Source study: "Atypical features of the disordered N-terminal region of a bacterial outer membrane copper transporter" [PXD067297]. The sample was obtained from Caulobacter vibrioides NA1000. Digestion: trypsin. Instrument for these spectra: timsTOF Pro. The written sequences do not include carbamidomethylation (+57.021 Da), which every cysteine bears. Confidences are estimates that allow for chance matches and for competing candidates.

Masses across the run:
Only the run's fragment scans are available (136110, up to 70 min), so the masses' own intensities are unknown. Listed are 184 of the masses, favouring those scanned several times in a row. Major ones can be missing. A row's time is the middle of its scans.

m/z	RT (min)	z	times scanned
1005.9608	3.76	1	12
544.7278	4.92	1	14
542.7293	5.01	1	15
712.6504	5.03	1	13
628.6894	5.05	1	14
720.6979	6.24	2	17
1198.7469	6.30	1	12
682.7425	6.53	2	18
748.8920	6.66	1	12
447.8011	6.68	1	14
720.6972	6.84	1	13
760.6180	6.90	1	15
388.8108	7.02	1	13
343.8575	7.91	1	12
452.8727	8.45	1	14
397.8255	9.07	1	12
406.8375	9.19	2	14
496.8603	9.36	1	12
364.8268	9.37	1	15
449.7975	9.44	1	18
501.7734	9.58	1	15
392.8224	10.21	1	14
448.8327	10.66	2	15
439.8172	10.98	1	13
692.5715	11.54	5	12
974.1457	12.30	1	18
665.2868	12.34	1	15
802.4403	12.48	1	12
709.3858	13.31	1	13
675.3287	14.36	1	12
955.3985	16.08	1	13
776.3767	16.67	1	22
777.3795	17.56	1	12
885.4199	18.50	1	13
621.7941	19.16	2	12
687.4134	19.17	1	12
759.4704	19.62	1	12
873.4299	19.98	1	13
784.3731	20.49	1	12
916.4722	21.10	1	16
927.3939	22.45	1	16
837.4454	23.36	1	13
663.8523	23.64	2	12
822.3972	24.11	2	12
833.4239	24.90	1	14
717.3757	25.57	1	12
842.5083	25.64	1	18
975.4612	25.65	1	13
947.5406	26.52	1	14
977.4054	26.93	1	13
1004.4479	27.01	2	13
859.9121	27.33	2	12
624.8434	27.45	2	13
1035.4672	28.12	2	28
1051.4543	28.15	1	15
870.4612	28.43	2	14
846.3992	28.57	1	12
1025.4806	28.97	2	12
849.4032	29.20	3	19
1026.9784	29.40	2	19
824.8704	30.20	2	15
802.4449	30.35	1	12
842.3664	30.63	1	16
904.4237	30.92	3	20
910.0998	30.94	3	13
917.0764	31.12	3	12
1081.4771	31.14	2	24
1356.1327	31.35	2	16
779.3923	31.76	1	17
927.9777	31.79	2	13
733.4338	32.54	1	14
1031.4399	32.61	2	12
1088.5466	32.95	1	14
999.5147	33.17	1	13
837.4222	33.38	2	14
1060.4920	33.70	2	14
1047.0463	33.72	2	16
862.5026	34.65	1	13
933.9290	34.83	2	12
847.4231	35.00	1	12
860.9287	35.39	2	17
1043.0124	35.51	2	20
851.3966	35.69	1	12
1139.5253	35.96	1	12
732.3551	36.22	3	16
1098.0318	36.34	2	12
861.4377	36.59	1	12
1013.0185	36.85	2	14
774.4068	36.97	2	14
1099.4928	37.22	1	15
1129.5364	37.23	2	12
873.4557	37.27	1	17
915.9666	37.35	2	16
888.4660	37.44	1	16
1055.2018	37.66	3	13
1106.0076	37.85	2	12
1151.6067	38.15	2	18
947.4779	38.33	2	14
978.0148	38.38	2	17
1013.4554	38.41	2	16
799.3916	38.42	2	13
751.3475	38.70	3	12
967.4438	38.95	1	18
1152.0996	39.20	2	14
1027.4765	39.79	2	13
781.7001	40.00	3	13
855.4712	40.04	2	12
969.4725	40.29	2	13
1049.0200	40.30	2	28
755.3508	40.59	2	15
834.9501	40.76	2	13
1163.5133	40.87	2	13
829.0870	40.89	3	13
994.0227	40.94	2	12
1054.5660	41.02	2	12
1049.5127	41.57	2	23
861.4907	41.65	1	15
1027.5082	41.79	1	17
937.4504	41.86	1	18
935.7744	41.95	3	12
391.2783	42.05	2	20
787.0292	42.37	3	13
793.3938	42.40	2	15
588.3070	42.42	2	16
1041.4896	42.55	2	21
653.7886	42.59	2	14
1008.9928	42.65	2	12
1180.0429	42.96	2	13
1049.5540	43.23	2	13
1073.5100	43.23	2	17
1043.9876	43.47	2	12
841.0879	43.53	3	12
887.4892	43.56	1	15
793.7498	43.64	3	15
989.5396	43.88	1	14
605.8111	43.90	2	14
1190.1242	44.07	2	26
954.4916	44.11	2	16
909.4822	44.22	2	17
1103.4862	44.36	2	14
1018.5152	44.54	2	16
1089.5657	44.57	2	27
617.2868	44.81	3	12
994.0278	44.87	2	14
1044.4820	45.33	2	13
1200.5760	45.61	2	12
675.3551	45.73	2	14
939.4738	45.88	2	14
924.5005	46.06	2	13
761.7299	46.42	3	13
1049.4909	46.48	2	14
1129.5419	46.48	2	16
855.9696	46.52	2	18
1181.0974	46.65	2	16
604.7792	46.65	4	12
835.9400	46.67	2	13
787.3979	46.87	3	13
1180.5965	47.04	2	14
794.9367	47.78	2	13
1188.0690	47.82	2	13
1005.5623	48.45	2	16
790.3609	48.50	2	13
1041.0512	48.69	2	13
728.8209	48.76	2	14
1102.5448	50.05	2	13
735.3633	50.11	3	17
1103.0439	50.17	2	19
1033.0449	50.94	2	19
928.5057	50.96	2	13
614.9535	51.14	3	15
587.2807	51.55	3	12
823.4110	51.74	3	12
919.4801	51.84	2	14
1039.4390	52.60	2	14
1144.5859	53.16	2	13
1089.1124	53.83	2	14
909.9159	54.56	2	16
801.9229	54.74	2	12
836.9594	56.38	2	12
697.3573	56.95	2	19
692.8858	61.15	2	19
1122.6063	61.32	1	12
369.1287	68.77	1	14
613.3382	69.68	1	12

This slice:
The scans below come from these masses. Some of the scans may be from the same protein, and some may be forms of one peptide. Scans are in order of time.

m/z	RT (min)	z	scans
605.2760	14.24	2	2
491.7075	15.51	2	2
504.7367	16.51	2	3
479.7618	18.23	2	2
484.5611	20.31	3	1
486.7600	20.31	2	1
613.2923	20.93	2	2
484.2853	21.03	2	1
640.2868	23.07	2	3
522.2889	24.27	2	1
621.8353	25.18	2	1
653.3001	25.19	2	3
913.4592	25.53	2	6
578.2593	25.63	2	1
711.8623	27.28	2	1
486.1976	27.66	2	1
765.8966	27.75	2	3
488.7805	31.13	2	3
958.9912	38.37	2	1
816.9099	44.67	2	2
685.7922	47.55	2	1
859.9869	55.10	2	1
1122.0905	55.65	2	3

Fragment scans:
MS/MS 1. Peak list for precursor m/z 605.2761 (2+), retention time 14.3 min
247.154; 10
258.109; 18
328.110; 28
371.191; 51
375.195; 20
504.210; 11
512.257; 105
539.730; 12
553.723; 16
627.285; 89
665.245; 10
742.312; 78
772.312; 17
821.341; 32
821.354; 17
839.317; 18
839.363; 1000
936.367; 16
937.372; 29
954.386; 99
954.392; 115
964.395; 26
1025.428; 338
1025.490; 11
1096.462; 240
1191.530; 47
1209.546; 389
Identified fragments:
AAD internal 258.109
b4 371.191
y3 375.195
y9-H2O(2+) 504.210
y4 512.257
y10-H2O(2+) 539.730
y5 627.285
y6 742.312
y7-H2O 821.354
y7 839.363
y8-H2O 936.367
y8-NH3 937.372
y8 954.392
b9 964.395
y9 1025.428
y10 1096.462
prec 1209.546
Suggested sequence: LAADPDDHEAR - 99%
From: Thioredoxin (CCNA_00109, A0A0H3C5Z7)

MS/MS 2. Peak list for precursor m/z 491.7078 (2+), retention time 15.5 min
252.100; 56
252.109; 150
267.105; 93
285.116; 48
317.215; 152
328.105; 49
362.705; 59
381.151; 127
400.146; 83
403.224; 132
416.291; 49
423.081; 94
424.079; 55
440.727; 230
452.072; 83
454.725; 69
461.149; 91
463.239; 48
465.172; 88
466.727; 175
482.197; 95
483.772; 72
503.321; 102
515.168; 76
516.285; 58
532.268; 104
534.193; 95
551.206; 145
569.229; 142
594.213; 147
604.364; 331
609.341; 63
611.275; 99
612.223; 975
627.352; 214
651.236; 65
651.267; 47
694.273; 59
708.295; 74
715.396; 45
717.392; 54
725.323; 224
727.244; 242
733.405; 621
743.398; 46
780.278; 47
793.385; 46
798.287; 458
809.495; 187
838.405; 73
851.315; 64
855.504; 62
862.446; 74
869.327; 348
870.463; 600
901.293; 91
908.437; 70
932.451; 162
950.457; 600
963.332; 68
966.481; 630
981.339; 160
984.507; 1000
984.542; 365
Against scan 1, this peptide measures about 227.14 Da lighter. Shifted by that mass: that scan's y4 to 285.116 (y2 here), y5 to 400.146 (y3 here), y6 to 515.168 (y4 here), y7 to 612.223 (y5 here), y8 to 727.244 (y6 here).
Identified fragments:
y2-H2O 267.105
y2 285.116
y3 400.146
PDDH internal 465.172
y4 515.168
y5-H2O 594.213
y5 612.223
y6 727.244
y7-H2O 780.278
y7 798.287
y8-H2O 851.315
y8 869.327
Suggested sequence: LAADPDDHE - 99%
From: Thioredoxin (CCNA_00109, A0A0H3C5Z7)

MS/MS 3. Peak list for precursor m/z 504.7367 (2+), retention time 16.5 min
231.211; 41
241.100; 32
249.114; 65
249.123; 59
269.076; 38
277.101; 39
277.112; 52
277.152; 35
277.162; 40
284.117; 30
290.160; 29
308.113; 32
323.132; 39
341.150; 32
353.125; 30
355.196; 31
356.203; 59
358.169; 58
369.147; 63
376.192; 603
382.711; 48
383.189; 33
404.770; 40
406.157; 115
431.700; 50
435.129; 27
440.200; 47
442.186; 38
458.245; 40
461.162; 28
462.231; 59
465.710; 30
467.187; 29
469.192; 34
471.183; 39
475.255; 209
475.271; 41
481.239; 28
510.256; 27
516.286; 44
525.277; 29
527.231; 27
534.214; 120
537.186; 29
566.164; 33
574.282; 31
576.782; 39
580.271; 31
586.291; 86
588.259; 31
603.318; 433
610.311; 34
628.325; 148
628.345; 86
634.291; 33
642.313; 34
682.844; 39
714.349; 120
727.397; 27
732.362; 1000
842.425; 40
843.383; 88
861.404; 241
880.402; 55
Identified fragments:
a2 249.123
y7-NH3(2+) 358.169
y4 376.192
b3 406.157
y5 475.255
b4 534.214
y6-NH3 586.291
y6 603.318
y7-H2O 714.349
y7 732.362
y8-H2O 843.383
y8 861.404
Suggested sequence: FEEQVSGGR - 99%
From: TolQ protein (tolQ, A0A0H3CBC4)

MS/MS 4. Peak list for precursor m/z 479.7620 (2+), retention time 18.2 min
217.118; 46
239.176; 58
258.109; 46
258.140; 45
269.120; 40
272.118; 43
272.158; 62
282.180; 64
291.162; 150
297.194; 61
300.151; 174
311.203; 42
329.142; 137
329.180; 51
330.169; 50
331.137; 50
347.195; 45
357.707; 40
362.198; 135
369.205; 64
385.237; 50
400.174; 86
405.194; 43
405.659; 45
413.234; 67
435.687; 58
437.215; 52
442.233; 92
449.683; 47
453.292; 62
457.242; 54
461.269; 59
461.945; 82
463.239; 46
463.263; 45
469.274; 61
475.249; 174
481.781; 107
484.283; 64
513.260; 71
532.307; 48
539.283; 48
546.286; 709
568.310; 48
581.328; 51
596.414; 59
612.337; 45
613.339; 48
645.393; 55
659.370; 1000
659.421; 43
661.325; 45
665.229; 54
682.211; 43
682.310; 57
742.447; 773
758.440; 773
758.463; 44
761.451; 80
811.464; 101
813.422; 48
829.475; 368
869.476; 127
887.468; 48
Identified fragments:
EQ internal 258.109
a3 272.158
b3 300.151
AEQ internal 329.142
y3-NH3 329.180
b4 413.234
y4-H2O 457.242
y4 475.249
b5 484.283
y5 546.286
y6 659.370
y7 758.440
y8-H2O 869.476
y8 887.468
Suggested sequence: AEVLAEQAK - 99%
From: Palmitoyl-protein thioesterase ABHD10, mitochondrial (CCNA_01105, A0A0H3C5J8)

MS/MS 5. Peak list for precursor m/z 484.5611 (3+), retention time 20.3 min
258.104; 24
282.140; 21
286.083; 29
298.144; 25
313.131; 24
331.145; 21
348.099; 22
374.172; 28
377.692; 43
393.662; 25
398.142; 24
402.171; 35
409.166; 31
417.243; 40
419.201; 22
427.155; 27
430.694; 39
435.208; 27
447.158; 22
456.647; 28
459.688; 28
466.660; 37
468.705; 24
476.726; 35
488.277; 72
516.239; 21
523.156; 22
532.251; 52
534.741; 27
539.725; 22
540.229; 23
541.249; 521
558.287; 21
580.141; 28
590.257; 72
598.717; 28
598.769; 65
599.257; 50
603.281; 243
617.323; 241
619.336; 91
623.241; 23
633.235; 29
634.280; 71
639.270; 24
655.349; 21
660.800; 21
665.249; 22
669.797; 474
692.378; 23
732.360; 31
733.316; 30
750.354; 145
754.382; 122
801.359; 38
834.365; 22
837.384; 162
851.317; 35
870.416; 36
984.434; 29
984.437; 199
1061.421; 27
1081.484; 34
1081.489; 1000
Relative to scan 1, this peptide measures about 242.12 Da heavier. Shifted by that mass: scan 1's y3 to 617.323 (y5 here), y4 to 754.382 (y6 here), y6 to 984.437 (y8 here), y7 to 1081.489 (y9 here).
Identified fragments:
y6(2+) 377.692
y3 417.243
y7(2+) 435.208
y4 488.277
y9(2+) 541.249
y5 617.323
y11(2+) 634.280
y12-H2O(2+) 660.800
PDDHEA internal 665.249
y12(2+) 669.797
y6 754.382
y8 984.437
y9 1081.489
Suggested sequence: LAADPDDHEARLE - 99%
From: Thioredoxin (CCNA_00109, A0A0H3C5Z7)

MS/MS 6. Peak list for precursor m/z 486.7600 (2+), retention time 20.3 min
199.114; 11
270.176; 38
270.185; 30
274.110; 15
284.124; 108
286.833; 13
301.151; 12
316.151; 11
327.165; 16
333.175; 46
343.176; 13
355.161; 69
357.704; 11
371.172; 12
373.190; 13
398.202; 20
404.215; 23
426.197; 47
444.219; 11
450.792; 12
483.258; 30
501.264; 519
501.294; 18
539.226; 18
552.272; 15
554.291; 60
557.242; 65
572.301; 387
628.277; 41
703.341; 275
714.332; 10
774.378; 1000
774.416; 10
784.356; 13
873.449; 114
Identified fragments:
PAD internal 284.124
y3-NH3 316.151
y3 333.175
APAD internal 355.161
AMAP internal 371.172
VAMA internal 373.190
y4 404.215
y5-H2O 483.258
y5 501.264
y6-H2O 554.291
y6 572.301
y7 703.341
y8 774.378
y9 873.449
Suggested sequence: VVAMAPADAK - 99%
From: Thioredoxin (CCNA_00109, A0A0H3C5Z7)

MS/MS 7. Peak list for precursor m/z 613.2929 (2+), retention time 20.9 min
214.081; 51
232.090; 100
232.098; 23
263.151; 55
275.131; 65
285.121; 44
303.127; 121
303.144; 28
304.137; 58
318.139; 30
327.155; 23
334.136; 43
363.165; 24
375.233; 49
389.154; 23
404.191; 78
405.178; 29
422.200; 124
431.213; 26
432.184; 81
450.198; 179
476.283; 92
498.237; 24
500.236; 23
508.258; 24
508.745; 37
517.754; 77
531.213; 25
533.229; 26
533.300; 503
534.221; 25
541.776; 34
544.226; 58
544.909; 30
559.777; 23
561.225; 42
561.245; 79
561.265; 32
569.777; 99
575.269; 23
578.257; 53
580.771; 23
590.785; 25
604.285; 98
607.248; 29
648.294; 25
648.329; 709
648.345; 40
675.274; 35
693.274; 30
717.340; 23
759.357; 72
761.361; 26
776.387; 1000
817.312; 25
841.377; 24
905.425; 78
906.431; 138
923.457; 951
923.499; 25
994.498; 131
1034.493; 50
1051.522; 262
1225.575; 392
Identified fragments:
b3-H2O 214.081
b3 232.090
b4-H2O 285.121
b4 303.127
SGAF internal 363.165
y3 375.233
GAFQ internal 404.191
a5 422.200
b5-H2O 432.184
b5 450.198
y4 476.283
y10-NH3(2+) 517.754
y5 533.300
b6-NH3 561.225
y11-NH3(2+) 561.265
y11(2+) 569.777
b6 578.257
prec-H2O(2+) 604.285
y6 648.329
b7-H2O 675.274
b7 693.274
y7-NH3 759.357
y7 776.387
y8-NH3 906.431
y8 923.457
y9 994.498
y10-NH3 1034.493
y10 1051.522
prec 1225.575
Suggested sequence: SSGAFQDGTISR - 99%
From: Palmitoyl-protein thioesterase ABHD10, mitochondrial (CCNA_01105, A0A0H3C5J8)

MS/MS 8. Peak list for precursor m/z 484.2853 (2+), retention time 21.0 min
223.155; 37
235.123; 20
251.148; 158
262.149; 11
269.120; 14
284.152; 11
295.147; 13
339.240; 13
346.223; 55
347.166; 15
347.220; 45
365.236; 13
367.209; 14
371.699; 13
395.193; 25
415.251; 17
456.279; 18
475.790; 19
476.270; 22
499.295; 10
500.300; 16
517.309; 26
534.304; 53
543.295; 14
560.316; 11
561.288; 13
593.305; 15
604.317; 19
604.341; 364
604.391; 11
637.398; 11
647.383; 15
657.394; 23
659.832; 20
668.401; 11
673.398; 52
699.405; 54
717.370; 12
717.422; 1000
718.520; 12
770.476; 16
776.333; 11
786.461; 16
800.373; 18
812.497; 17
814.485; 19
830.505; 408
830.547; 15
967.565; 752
Identified fragments:
a2 223.155
b2 251.148
b3-H2O 346.223
LIST internal 415.251
y4-H2O 499.295
y4 517.309
b5-H2O 534.304
y5 604.341
b6-H2O 647.383
y6-H2O 699.405
y6 717.422
y7-H2O 812.497
y7 830.505
prec 967.565
Suggested sequence: HLISTLQR - 99%
From: DNA-directed RNA polymerase subunit omega (rpoZ, B8H618)

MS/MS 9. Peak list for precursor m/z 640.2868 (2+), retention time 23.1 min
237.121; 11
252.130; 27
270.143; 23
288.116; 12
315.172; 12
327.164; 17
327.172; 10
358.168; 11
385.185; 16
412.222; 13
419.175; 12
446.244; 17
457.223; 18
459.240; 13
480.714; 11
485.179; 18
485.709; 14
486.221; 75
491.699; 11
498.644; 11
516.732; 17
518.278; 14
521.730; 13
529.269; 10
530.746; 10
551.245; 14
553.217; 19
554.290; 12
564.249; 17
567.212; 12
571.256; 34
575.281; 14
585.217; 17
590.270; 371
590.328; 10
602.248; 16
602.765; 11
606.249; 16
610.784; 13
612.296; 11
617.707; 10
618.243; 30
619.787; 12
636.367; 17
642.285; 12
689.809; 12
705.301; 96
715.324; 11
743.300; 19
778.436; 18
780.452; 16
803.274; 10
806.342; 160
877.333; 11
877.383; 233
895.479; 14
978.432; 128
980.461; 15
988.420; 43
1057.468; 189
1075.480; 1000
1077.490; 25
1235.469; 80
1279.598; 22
Identified fragments: no ion series assigned
Suggested sequence: unidentified

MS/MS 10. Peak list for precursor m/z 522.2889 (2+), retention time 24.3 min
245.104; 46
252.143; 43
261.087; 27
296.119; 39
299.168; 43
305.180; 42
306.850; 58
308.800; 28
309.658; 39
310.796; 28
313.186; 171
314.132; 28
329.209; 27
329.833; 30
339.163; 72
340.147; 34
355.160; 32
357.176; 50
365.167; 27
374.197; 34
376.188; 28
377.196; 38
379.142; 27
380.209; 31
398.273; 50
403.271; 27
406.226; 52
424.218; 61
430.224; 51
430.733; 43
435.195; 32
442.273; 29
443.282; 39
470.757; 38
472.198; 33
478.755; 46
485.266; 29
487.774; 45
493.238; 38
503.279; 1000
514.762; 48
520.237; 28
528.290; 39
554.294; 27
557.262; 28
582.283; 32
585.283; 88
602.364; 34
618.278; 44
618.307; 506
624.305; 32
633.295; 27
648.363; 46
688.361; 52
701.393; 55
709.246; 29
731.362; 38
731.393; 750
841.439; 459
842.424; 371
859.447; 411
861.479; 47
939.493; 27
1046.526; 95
Identified fragments:
y5(2+) 252.143
y3 305.180
y6(2+) 309.658
b3 313.186
DPT internal 314.132
QID internal 357.176
y4 406.226
y8(2+) 430.224
y5-H2O 485.266
y5 503.279
y6 618.307
y7 731.393
y8-H2O 841.439
y8-NH3 842.424
y8 859.447
Suggested sequence: ALQIDPTSAK - 99%
From: Thioredoxin (CCNA_00109, A0A0H3C5Z7)

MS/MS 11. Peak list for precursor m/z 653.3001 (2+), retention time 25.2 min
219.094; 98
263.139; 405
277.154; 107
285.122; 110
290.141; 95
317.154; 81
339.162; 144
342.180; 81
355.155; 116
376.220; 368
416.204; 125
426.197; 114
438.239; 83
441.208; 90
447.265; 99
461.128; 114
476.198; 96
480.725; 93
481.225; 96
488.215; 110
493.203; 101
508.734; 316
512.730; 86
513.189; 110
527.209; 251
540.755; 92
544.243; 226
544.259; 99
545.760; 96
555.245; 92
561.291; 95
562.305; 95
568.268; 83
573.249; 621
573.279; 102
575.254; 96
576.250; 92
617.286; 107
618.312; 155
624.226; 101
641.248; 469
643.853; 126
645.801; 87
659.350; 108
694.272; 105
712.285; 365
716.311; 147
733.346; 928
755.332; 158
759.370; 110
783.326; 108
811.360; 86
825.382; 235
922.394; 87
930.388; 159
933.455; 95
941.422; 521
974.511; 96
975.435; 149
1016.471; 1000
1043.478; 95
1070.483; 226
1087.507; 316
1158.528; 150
Identified fragments:
y2 219.094
b2 263.139
YL internal 277.154
b3 376.220
PEGAA internal 426.197
b4 447.265
y5 476.198
y6-H2O 555.245
y6 573.249
b7-NH3 716.311
b7 733.346
y10 930.388
b9-H2O 941.422
b10 1016.471
y11 1043.478
b11-NH3 1070.483
b11 1087.507
b12 1158.528
Suggested sequence: VYLANGDPEGAAE - 99%
From: Thioredoxin (CCNA_00109, A0A0H3C5Z7)

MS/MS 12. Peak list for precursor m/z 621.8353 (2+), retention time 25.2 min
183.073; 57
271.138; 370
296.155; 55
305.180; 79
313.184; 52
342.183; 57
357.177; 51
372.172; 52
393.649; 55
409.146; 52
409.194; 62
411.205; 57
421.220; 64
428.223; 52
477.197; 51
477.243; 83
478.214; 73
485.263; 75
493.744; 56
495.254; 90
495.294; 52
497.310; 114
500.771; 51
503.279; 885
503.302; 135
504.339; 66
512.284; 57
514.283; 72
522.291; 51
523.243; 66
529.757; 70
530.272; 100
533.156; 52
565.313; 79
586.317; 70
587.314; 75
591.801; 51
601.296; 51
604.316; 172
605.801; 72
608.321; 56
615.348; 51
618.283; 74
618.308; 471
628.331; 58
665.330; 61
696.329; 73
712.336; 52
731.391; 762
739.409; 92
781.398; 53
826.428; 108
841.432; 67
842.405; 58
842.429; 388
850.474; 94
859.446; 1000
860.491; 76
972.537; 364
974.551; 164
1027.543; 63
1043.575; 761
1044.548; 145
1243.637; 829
Relative to scan 10, the neutral mass is about 199.09 Da heavier. Shared peaks include scan 10's y3, y5, y6, y7 and y8. Shifted by that mass: scan 10's b3 to 512.284 (b5 here).
Identified fragments:
b3 271.138
y3 305.180
QAL internal 313.184
QID internal 357.177
y8-H2O(2+) 421.220
y5-H2O 485.263
b5-NH3 495.254
y5 503.279
b5 512.284
y10(2+) 522.291
y11(2+) 586.317
y6 618.308
y7 731.391
y8-H2O 841.432
y8-NH3 842.429
y8 859.446
y9 972.537
y10 1043.575
Suggested sequence: AQALQIDPTSAK - 99%
From: Thioredoxin (CCNA_00109, A0A0H3C5Z7)

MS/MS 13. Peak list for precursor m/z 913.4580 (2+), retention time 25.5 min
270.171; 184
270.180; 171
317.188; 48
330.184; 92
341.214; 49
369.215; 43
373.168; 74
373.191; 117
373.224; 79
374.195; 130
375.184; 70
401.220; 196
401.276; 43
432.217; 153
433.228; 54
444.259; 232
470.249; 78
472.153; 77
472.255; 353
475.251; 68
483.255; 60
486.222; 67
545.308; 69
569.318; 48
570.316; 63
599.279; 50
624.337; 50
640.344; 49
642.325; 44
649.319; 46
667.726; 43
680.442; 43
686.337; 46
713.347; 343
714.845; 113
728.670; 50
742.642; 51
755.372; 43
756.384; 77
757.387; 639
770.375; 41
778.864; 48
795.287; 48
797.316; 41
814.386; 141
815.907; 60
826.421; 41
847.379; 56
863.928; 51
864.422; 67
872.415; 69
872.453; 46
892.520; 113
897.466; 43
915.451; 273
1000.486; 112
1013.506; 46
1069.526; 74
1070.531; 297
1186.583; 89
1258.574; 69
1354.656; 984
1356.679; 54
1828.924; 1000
Identified fragments:
b3 270.180
y3 317.188
VAMA internal 373.191
a4 373.224
b4 401.220
y4 432.217
a5 444.259
b5 472.255
PADAK internal 483.255
y5 545.308
b6 569.318
b7 640.344
y6-H2O 642.325
y14(2+) 713.347
b8 755.372
y7 757.387
y15(2+) 778.864
y16(2+) 814.386
b9 826.421
y17(2+) 863.928
y8 872.415
y9 1000.486
b11 1069.526
y11 1186.583
y13 1354.656
Suggested sequence: VVAMAPADAKDPDLDAAR - 99%
From: Thioredoxin (CCNA_00109, A0A0H3C5Z7)

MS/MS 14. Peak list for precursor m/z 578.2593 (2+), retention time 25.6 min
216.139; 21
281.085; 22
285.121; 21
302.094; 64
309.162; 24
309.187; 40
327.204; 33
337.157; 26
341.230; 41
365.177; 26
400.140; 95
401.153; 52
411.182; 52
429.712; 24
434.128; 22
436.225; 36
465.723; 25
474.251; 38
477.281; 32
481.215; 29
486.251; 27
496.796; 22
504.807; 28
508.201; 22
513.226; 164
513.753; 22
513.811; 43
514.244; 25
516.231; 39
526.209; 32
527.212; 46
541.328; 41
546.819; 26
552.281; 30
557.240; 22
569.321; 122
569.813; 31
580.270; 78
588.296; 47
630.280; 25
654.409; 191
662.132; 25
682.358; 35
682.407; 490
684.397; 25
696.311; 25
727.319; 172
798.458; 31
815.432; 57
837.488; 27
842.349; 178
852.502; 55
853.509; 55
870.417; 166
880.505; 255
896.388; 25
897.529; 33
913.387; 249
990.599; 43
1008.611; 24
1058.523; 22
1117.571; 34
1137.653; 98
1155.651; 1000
Identified fragments:
y2 285.121
y3 400.140
b4-H2O 411.182
y4 513.226
b5-H2O 526.209
y6 727.319
y7 842.349
y8 913.387
Suggested sequence: EIADDVIDHE - 99%
From: DNA-directed RNA polymerase subunit omega (rpoZ, B8H618)

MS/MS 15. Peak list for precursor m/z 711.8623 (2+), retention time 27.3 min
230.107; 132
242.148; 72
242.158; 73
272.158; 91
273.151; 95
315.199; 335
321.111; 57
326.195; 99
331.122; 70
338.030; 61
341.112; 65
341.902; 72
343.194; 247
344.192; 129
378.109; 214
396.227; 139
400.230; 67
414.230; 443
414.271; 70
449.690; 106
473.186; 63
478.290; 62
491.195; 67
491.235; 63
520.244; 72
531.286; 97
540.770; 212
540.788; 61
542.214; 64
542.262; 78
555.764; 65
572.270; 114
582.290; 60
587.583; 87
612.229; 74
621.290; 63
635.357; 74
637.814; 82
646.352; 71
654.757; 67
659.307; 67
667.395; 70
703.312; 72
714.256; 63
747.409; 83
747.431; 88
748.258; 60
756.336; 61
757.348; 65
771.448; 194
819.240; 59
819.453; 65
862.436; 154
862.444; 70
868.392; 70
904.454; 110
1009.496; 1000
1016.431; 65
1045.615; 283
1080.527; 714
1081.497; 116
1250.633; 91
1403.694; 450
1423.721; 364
Identified fragments:
GIA internal 242.148
TGI internal 272.158
a4 315.199
b4 343.194
y3 378.109
b5-H2O 396.227
b5 414.230
y4-H2O 473.186
y4 491.195
y10(2+) 540.770
b7 667.395
b8-NH3 747.409
y7 756.336
y9 1009.496
b11 1045.615
y10 1080.527
y12 1250.633
Suggested sequence: ATGIAPRPPAIDDE - 85%
From: Palmitoyl-protein thioesterase ABHD10, mitochondrial (CCNA_01105, A0A0H3C5J8)

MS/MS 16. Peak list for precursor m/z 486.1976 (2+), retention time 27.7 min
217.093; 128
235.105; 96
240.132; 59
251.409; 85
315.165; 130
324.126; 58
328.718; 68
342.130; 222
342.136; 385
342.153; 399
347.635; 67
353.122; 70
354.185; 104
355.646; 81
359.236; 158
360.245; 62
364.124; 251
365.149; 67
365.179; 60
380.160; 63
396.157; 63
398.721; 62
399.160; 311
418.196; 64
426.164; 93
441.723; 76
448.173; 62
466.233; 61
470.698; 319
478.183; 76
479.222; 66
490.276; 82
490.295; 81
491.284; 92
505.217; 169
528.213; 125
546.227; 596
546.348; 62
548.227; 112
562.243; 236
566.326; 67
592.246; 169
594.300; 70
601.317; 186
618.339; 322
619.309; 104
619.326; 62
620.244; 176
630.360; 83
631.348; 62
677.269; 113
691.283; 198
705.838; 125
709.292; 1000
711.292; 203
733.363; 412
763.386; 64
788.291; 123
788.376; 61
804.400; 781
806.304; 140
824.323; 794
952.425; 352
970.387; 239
Identified fragments:
a2 235.105
y3-H2O 324.126
y3 342.136
FGH internal 342.153
y4 399.160
b3 426.164
YFGH internal 505.217
y5-H2O 528.213
y5 546.227
y6-H2O 691.283
y6 709.292
y7-H2O 806.304
b7 824.323
Suggested sequence: FDYFGHGE - 99%
From: Palmitoyl-protein thioesterase ABHD10, mitochondrial (CCNA_01105, A0A0H3C5J8)

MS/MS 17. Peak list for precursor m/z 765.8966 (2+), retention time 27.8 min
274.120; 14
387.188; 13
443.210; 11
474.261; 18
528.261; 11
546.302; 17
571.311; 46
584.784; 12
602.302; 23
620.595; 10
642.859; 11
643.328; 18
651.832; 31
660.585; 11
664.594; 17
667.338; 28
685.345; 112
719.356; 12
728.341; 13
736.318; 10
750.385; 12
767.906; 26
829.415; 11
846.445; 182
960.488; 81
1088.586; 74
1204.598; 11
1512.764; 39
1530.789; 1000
Identified fragments:
b4 443.210
y4 474.261
b5 571.311
y11(2+) 602.302
y12-NH3(2+) 643.328
y12(2+) 651.832
b6-H2O 667.338
b6 685.345
y8-NH3 829.415
y8 846.445
y9 960.488
y10 1088.586
prec 1530.789
Suggested sequence: IDVDKNPGFAGQ[+0.9840]LR - 85%
From: Thioredoxin (CCNA_00109, A0A0H3C5Z7)

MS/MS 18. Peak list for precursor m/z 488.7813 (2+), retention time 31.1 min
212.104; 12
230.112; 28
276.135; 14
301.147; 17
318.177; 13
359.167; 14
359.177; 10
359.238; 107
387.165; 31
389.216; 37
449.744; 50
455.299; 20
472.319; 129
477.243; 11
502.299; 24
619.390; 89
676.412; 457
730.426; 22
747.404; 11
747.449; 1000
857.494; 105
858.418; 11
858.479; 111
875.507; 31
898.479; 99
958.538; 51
Identified fragments:
b2-H2O 212.104
b2 230.112
AGF internal 276.135
b3 301.147
GFL internal 318.177
y3 359.238
AGFL internal 389.216
y4-NH3 455.299
y4 472.319
y5 619.390
y6 676.412
y7-NH3 730.426
y7 747.449
y8-NH3 858.479
y8 875.507
Suggested sequence: TQAGFLIAR - 99%
From: TolQ protein (tolQ, A0A0H3CBC4)

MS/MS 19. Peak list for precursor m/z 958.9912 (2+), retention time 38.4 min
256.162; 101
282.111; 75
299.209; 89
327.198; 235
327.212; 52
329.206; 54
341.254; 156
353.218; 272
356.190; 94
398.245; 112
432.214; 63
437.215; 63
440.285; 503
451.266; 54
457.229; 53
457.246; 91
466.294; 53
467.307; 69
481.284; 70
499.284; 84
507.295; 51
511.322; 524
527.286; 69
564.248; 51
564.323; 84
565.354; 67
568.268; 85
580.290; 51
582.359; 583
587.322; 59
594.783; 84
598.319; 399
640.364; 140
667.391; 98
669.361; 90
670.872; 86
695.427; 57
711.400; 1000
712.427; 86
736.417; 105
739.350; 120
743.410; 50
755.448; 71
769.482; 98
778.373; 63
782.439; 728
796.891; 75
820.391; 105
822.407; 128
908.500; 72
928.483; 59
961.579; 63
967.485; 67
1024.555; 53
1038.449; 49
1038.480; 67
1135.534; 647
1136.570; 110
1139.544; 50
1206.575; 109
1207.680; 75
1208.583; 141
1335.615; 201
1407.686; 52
Identified fragments:
b3 256.162
a4 299.209
b4 327.198
y3 432.214
b5 440.285
b6 511.322
y10(2+) 568.268
b7 582.359
y11-H2O(2+) 594.783
b8 711.400
y14(2+) 739.350
b9 782.439
y7 822.407
y9 1038.480
y10 1135.534
y11 1206.575
y12 1335.615
Suggested sequence: AALALAAEAPSETAAFEQR - 99%
From: Thioredoxin (CCNA_00109, A0A0H3C5Z7)

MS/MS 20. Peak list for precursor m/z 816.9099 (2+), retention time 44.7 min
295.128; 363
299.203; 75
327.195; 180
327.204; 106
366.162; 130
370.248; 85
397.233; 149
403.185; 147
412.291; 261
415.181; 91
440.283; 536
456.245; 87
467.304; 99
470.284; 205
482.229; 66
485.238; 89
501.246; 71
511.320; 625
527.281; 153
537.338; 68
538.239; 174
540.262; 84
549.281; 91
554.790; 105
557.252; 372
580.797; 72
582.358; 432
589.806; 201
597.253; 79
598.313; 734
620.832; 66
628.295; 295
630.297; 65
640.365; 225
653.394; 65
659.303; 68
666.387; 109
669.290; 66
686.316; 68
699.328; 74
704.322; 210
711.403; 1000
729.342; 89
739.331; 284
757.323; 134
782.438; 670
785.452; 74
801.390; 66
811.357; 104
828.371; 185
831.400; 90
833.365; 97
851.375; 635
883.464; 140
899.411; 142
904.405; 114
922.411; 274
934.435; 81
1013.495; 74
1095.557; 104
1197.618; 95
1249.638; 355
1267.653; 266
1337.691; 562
Against scan 19, this peptide measures about 284.16 Da lighter. The peaks in common include that scan's b4, b5, b6, b7, b8 and b9. Moved by the same mass: that scan's y10 to 851.375 (y8 here), y11 to 922.411 (y9 here).
Identified fragments:
y2 295.128
b4 327.204
y3 366.162
a5 412.291
PSET internal 415.181
b5 440.283
b6 511.320
PSETAA internal 557.252
b7 582.358
b8 711.403
b9 782.438
y8-H2O 833.365
y8 851.375
y9-H2O 904.405
y9 922.411
b12 1095.557
b14-H2O 1249.638
b14 1267.653
Suggested sequence: AALALAAEAPSETAAFE - 99%
From: Thioredoxin (CCNA_00109, A0A0H3C5Z7)

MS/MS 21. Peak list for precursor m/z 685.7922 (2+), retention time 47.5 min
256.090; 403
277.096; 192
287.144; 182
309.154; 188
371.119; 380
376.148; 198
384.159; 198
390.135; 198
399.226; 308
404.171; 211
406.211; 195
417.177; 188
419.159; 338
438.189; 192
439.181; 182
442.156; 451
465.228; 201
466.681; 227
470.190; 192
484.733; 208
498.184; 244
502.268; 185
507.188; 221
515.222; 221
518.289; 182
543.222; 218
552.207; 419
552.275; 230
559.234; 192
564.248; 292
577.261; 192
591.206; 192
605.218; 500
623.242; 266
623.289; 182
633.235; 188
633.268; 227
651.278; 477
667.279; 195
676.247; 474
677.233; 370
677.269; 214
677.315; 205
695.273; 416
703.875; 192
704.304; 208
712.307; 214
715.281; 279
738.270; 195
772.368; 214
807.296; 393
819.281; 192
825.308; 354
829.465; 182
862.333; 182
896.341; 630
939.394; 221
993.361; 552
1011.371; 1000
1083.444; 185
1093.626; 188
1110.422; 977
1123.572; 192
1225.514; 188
Identified fragments:
b3-H2O 256.090
b4-H2O 371.119
MADV internal 417.177
b5-H2O 442.156
b7-H2O 676.247
prec-NH3(2+) 677.269
y6 677.315
b8-H2O 807.296
b8 825.308
b9 896.341
b10-H2O 993.361
b10 1011.371
b11 1110.422
Suggested sequence: DGTDASFMADVIE - 90%
From: Thioredoxin (CCNA_00109, A0A0H3C5Z7)

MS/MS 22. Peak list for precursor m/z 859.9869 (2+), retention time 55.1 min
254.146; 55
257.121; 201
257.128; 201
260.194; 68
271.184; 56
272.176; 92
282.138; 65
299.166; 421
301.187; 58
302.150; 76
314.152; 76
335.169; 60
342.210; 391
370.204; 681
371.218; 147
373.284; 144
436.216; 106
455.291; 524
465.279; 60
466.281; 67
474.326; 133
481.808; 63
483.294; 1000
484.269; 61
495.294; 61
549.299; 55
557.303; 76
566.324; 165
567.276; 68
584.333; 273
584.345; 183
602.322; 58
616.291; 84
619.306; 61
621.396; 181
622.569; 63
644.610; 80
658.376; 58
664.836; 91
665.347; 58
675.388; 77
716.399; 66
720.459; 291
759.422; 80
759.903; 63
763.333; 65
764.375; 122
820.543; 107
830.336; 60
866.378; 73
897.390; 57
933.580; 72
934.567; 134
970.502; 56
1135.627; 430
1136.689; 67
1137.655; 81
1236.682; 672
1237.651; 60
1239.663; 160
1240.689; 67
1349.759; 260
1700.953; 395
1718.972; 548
Identified fragments:
y2 260.194
b3 299.166
a4 342.210
b4 370.204
y3 373.284
b5-H2O 465.279
y4 474.326
b5 483.294
b6-H2O 566.324
b6 584.345
y5 621.396
y12(2+) 675.388
y6 720.459
y14-NH3(2+) 759.422
y8 933.580
y10 1135.627
y11 1236.682
y12 1349.759
prec 1718.972
Suggested sequence: LANALTSDNVVFTLIK - 99%
From: Palmitoyl-protein thioesterase ABHD10, mitochondrial (CCNA_01105, A0A0H3C5J8)

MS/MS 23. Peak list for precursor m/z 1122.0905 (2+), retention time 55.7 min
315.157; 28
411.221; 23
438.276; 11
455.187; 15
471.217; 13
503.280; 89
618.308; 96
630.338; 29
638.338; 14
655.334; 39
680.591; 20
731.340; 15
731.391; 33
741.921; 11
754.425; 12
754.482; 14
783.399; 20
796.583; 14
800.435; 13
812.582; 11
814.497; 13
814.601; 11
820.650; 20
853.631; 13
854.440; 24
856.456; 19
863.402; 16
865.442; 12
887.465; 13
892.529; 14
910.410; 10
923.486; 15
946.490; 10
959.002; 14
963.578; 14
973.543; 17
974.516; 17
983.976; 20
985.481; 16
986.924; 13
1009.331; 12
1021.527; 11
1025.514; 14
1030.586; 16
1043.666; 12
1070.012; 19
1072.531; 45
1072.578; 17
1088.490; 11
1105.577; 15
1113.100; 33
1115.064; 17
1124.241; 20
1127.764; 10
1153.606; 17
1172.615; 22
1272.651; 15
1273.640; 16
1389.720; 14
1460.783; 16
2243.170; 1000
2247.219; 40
Relative to scan 12, this peptide measures about 1000.51 Da heavier. Recurring here: scan 12's y5, y6 and y7.
Identified fragments:
y5 503.280
y6 618.308
b8 655.334
y7 731.391
b9 783.399
b10 854.440
b12 1072.531
prec-H2O(2+) 1113.100
y11-H2O 1153.606
y13 1389.720
y14 1460.783
prec 2243.170
Suggested sequence: IGDLGGAAQAFAQALQIDPTSAK - 90%
From: Thioredoxin (CCNA_00109, A0A0H3C5Z7)

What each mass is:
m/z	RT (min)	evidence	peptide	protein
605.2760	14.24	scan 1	LAADPDDHEAR	Thioredoxin (A0A0H3C5Z7)
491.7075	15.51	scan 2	LAADPDDHE	Thioredoxin (A0A0H3C5Z7)
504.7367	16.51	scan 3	FEEQVSGGR	tolQ
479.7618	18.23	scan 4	AEVLAEQAK	Palmitoyl-protein thioesterase ABHD10, mitochondrial (A0A0H3C5J8)
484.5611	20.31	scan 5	LAADPDDHEARLE	Thioredoxin (A0A0H3C5Z7)
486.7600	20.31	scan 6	VVAMAPADAK	Thioredoxin (A0A0H3C5Z7)
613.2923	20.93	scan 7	SSGAFQDGTISR	Palmitoyl-protein thioesterase ABHD10, mitochondrial (A0A0H3C5J8)
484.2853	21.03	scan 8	HLISTLQR	rpoZ
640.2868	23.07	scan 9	unlabelled	-
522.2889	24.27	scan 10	ALQIDPTSAK	Thioredoxin (A0A0H3C5Z7)
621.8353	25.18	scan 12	AQALQIDPTSAK	Thioredoxin (A0A0H3C5Z7)
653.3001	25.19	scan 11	VYLANGDPEGAAE	Thioredoxin (A0A0H3C5Z7)
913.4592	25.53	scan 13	VVAMAPADAKDPDLDAAR	Thioredoxin (A0A0H3C5Z7)
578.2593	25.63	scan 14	EIADDVIDHE	rpoZ
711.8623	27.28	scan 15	ATGIAPRPPAIDDE	Palmitoyl-protein thioesterase ABHD10, mitochondrial (A0A0H3C5J8)
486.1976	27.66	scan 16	FDYFGHGE	Palmitoyl-protein thioesterase ABHD10, mitochondrial (A0A0H3C5J8)
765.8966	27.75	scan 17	IDVDKNPGFAGQ[+0.9840]LR	Thioredoxin (A0A0H3C5Z7)
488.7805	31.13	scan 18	TQAGFLIAR	tolQ
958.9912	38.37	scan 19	AALALAAEAPSETAAFEQR	Thioredoxin (A0A0H3C5Z7)
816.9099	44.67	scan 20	AALALAAEAPSETAAFE	Thioredoxin (A0A0H3C5Z7)
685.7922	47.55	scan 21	DGTDASFMADVIE	Thioredoxin (A0A0H3C5Z7)
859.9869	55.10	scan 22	LANALTSDNVVFTLIK	Palmitoyl-protein thioesterase ABHD10, mitochondrial (A0A0H3C5J8)
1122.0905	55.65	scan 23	IGDLGGAAQAFAQALQIDPTSAK	Thioredoxin (A0A0H3C5Z7)

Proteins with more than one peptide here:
- Scans 1, 2, 5, 6, 10, 11, 12, 13, 17, 19, 20, 21 and 23: 13 peptides of Thioredoxin (CCNA_00109, A0A0H3C5Z7). These scans cover residues 19-31, 73-86, 143-165 and 173-235 of its 299 residues.
- Scans 3 and 18: 2 peptides of TolQ protein (tolQ, A0A0H3CBC4). These scans cover residues 58-66 and 106-114 of its 232 residues.
- Scans 4, 7, 15, 16 and 22: 5 peptides of Palmitoyl-protein thioesterase ABHD10, mitochondrial (CCNA_01105, A0A0H3C5J8). These scans cover residues 43-51, 60-79, 210-225 and 277-290 of its 290 residues.
- Scans 8 and 14: 2 peptides of DNA-directed RNA polymerase subunit omega (rpoZ, B8H618). These scans cover residues 52-61 and 66-73 of its 119 residues.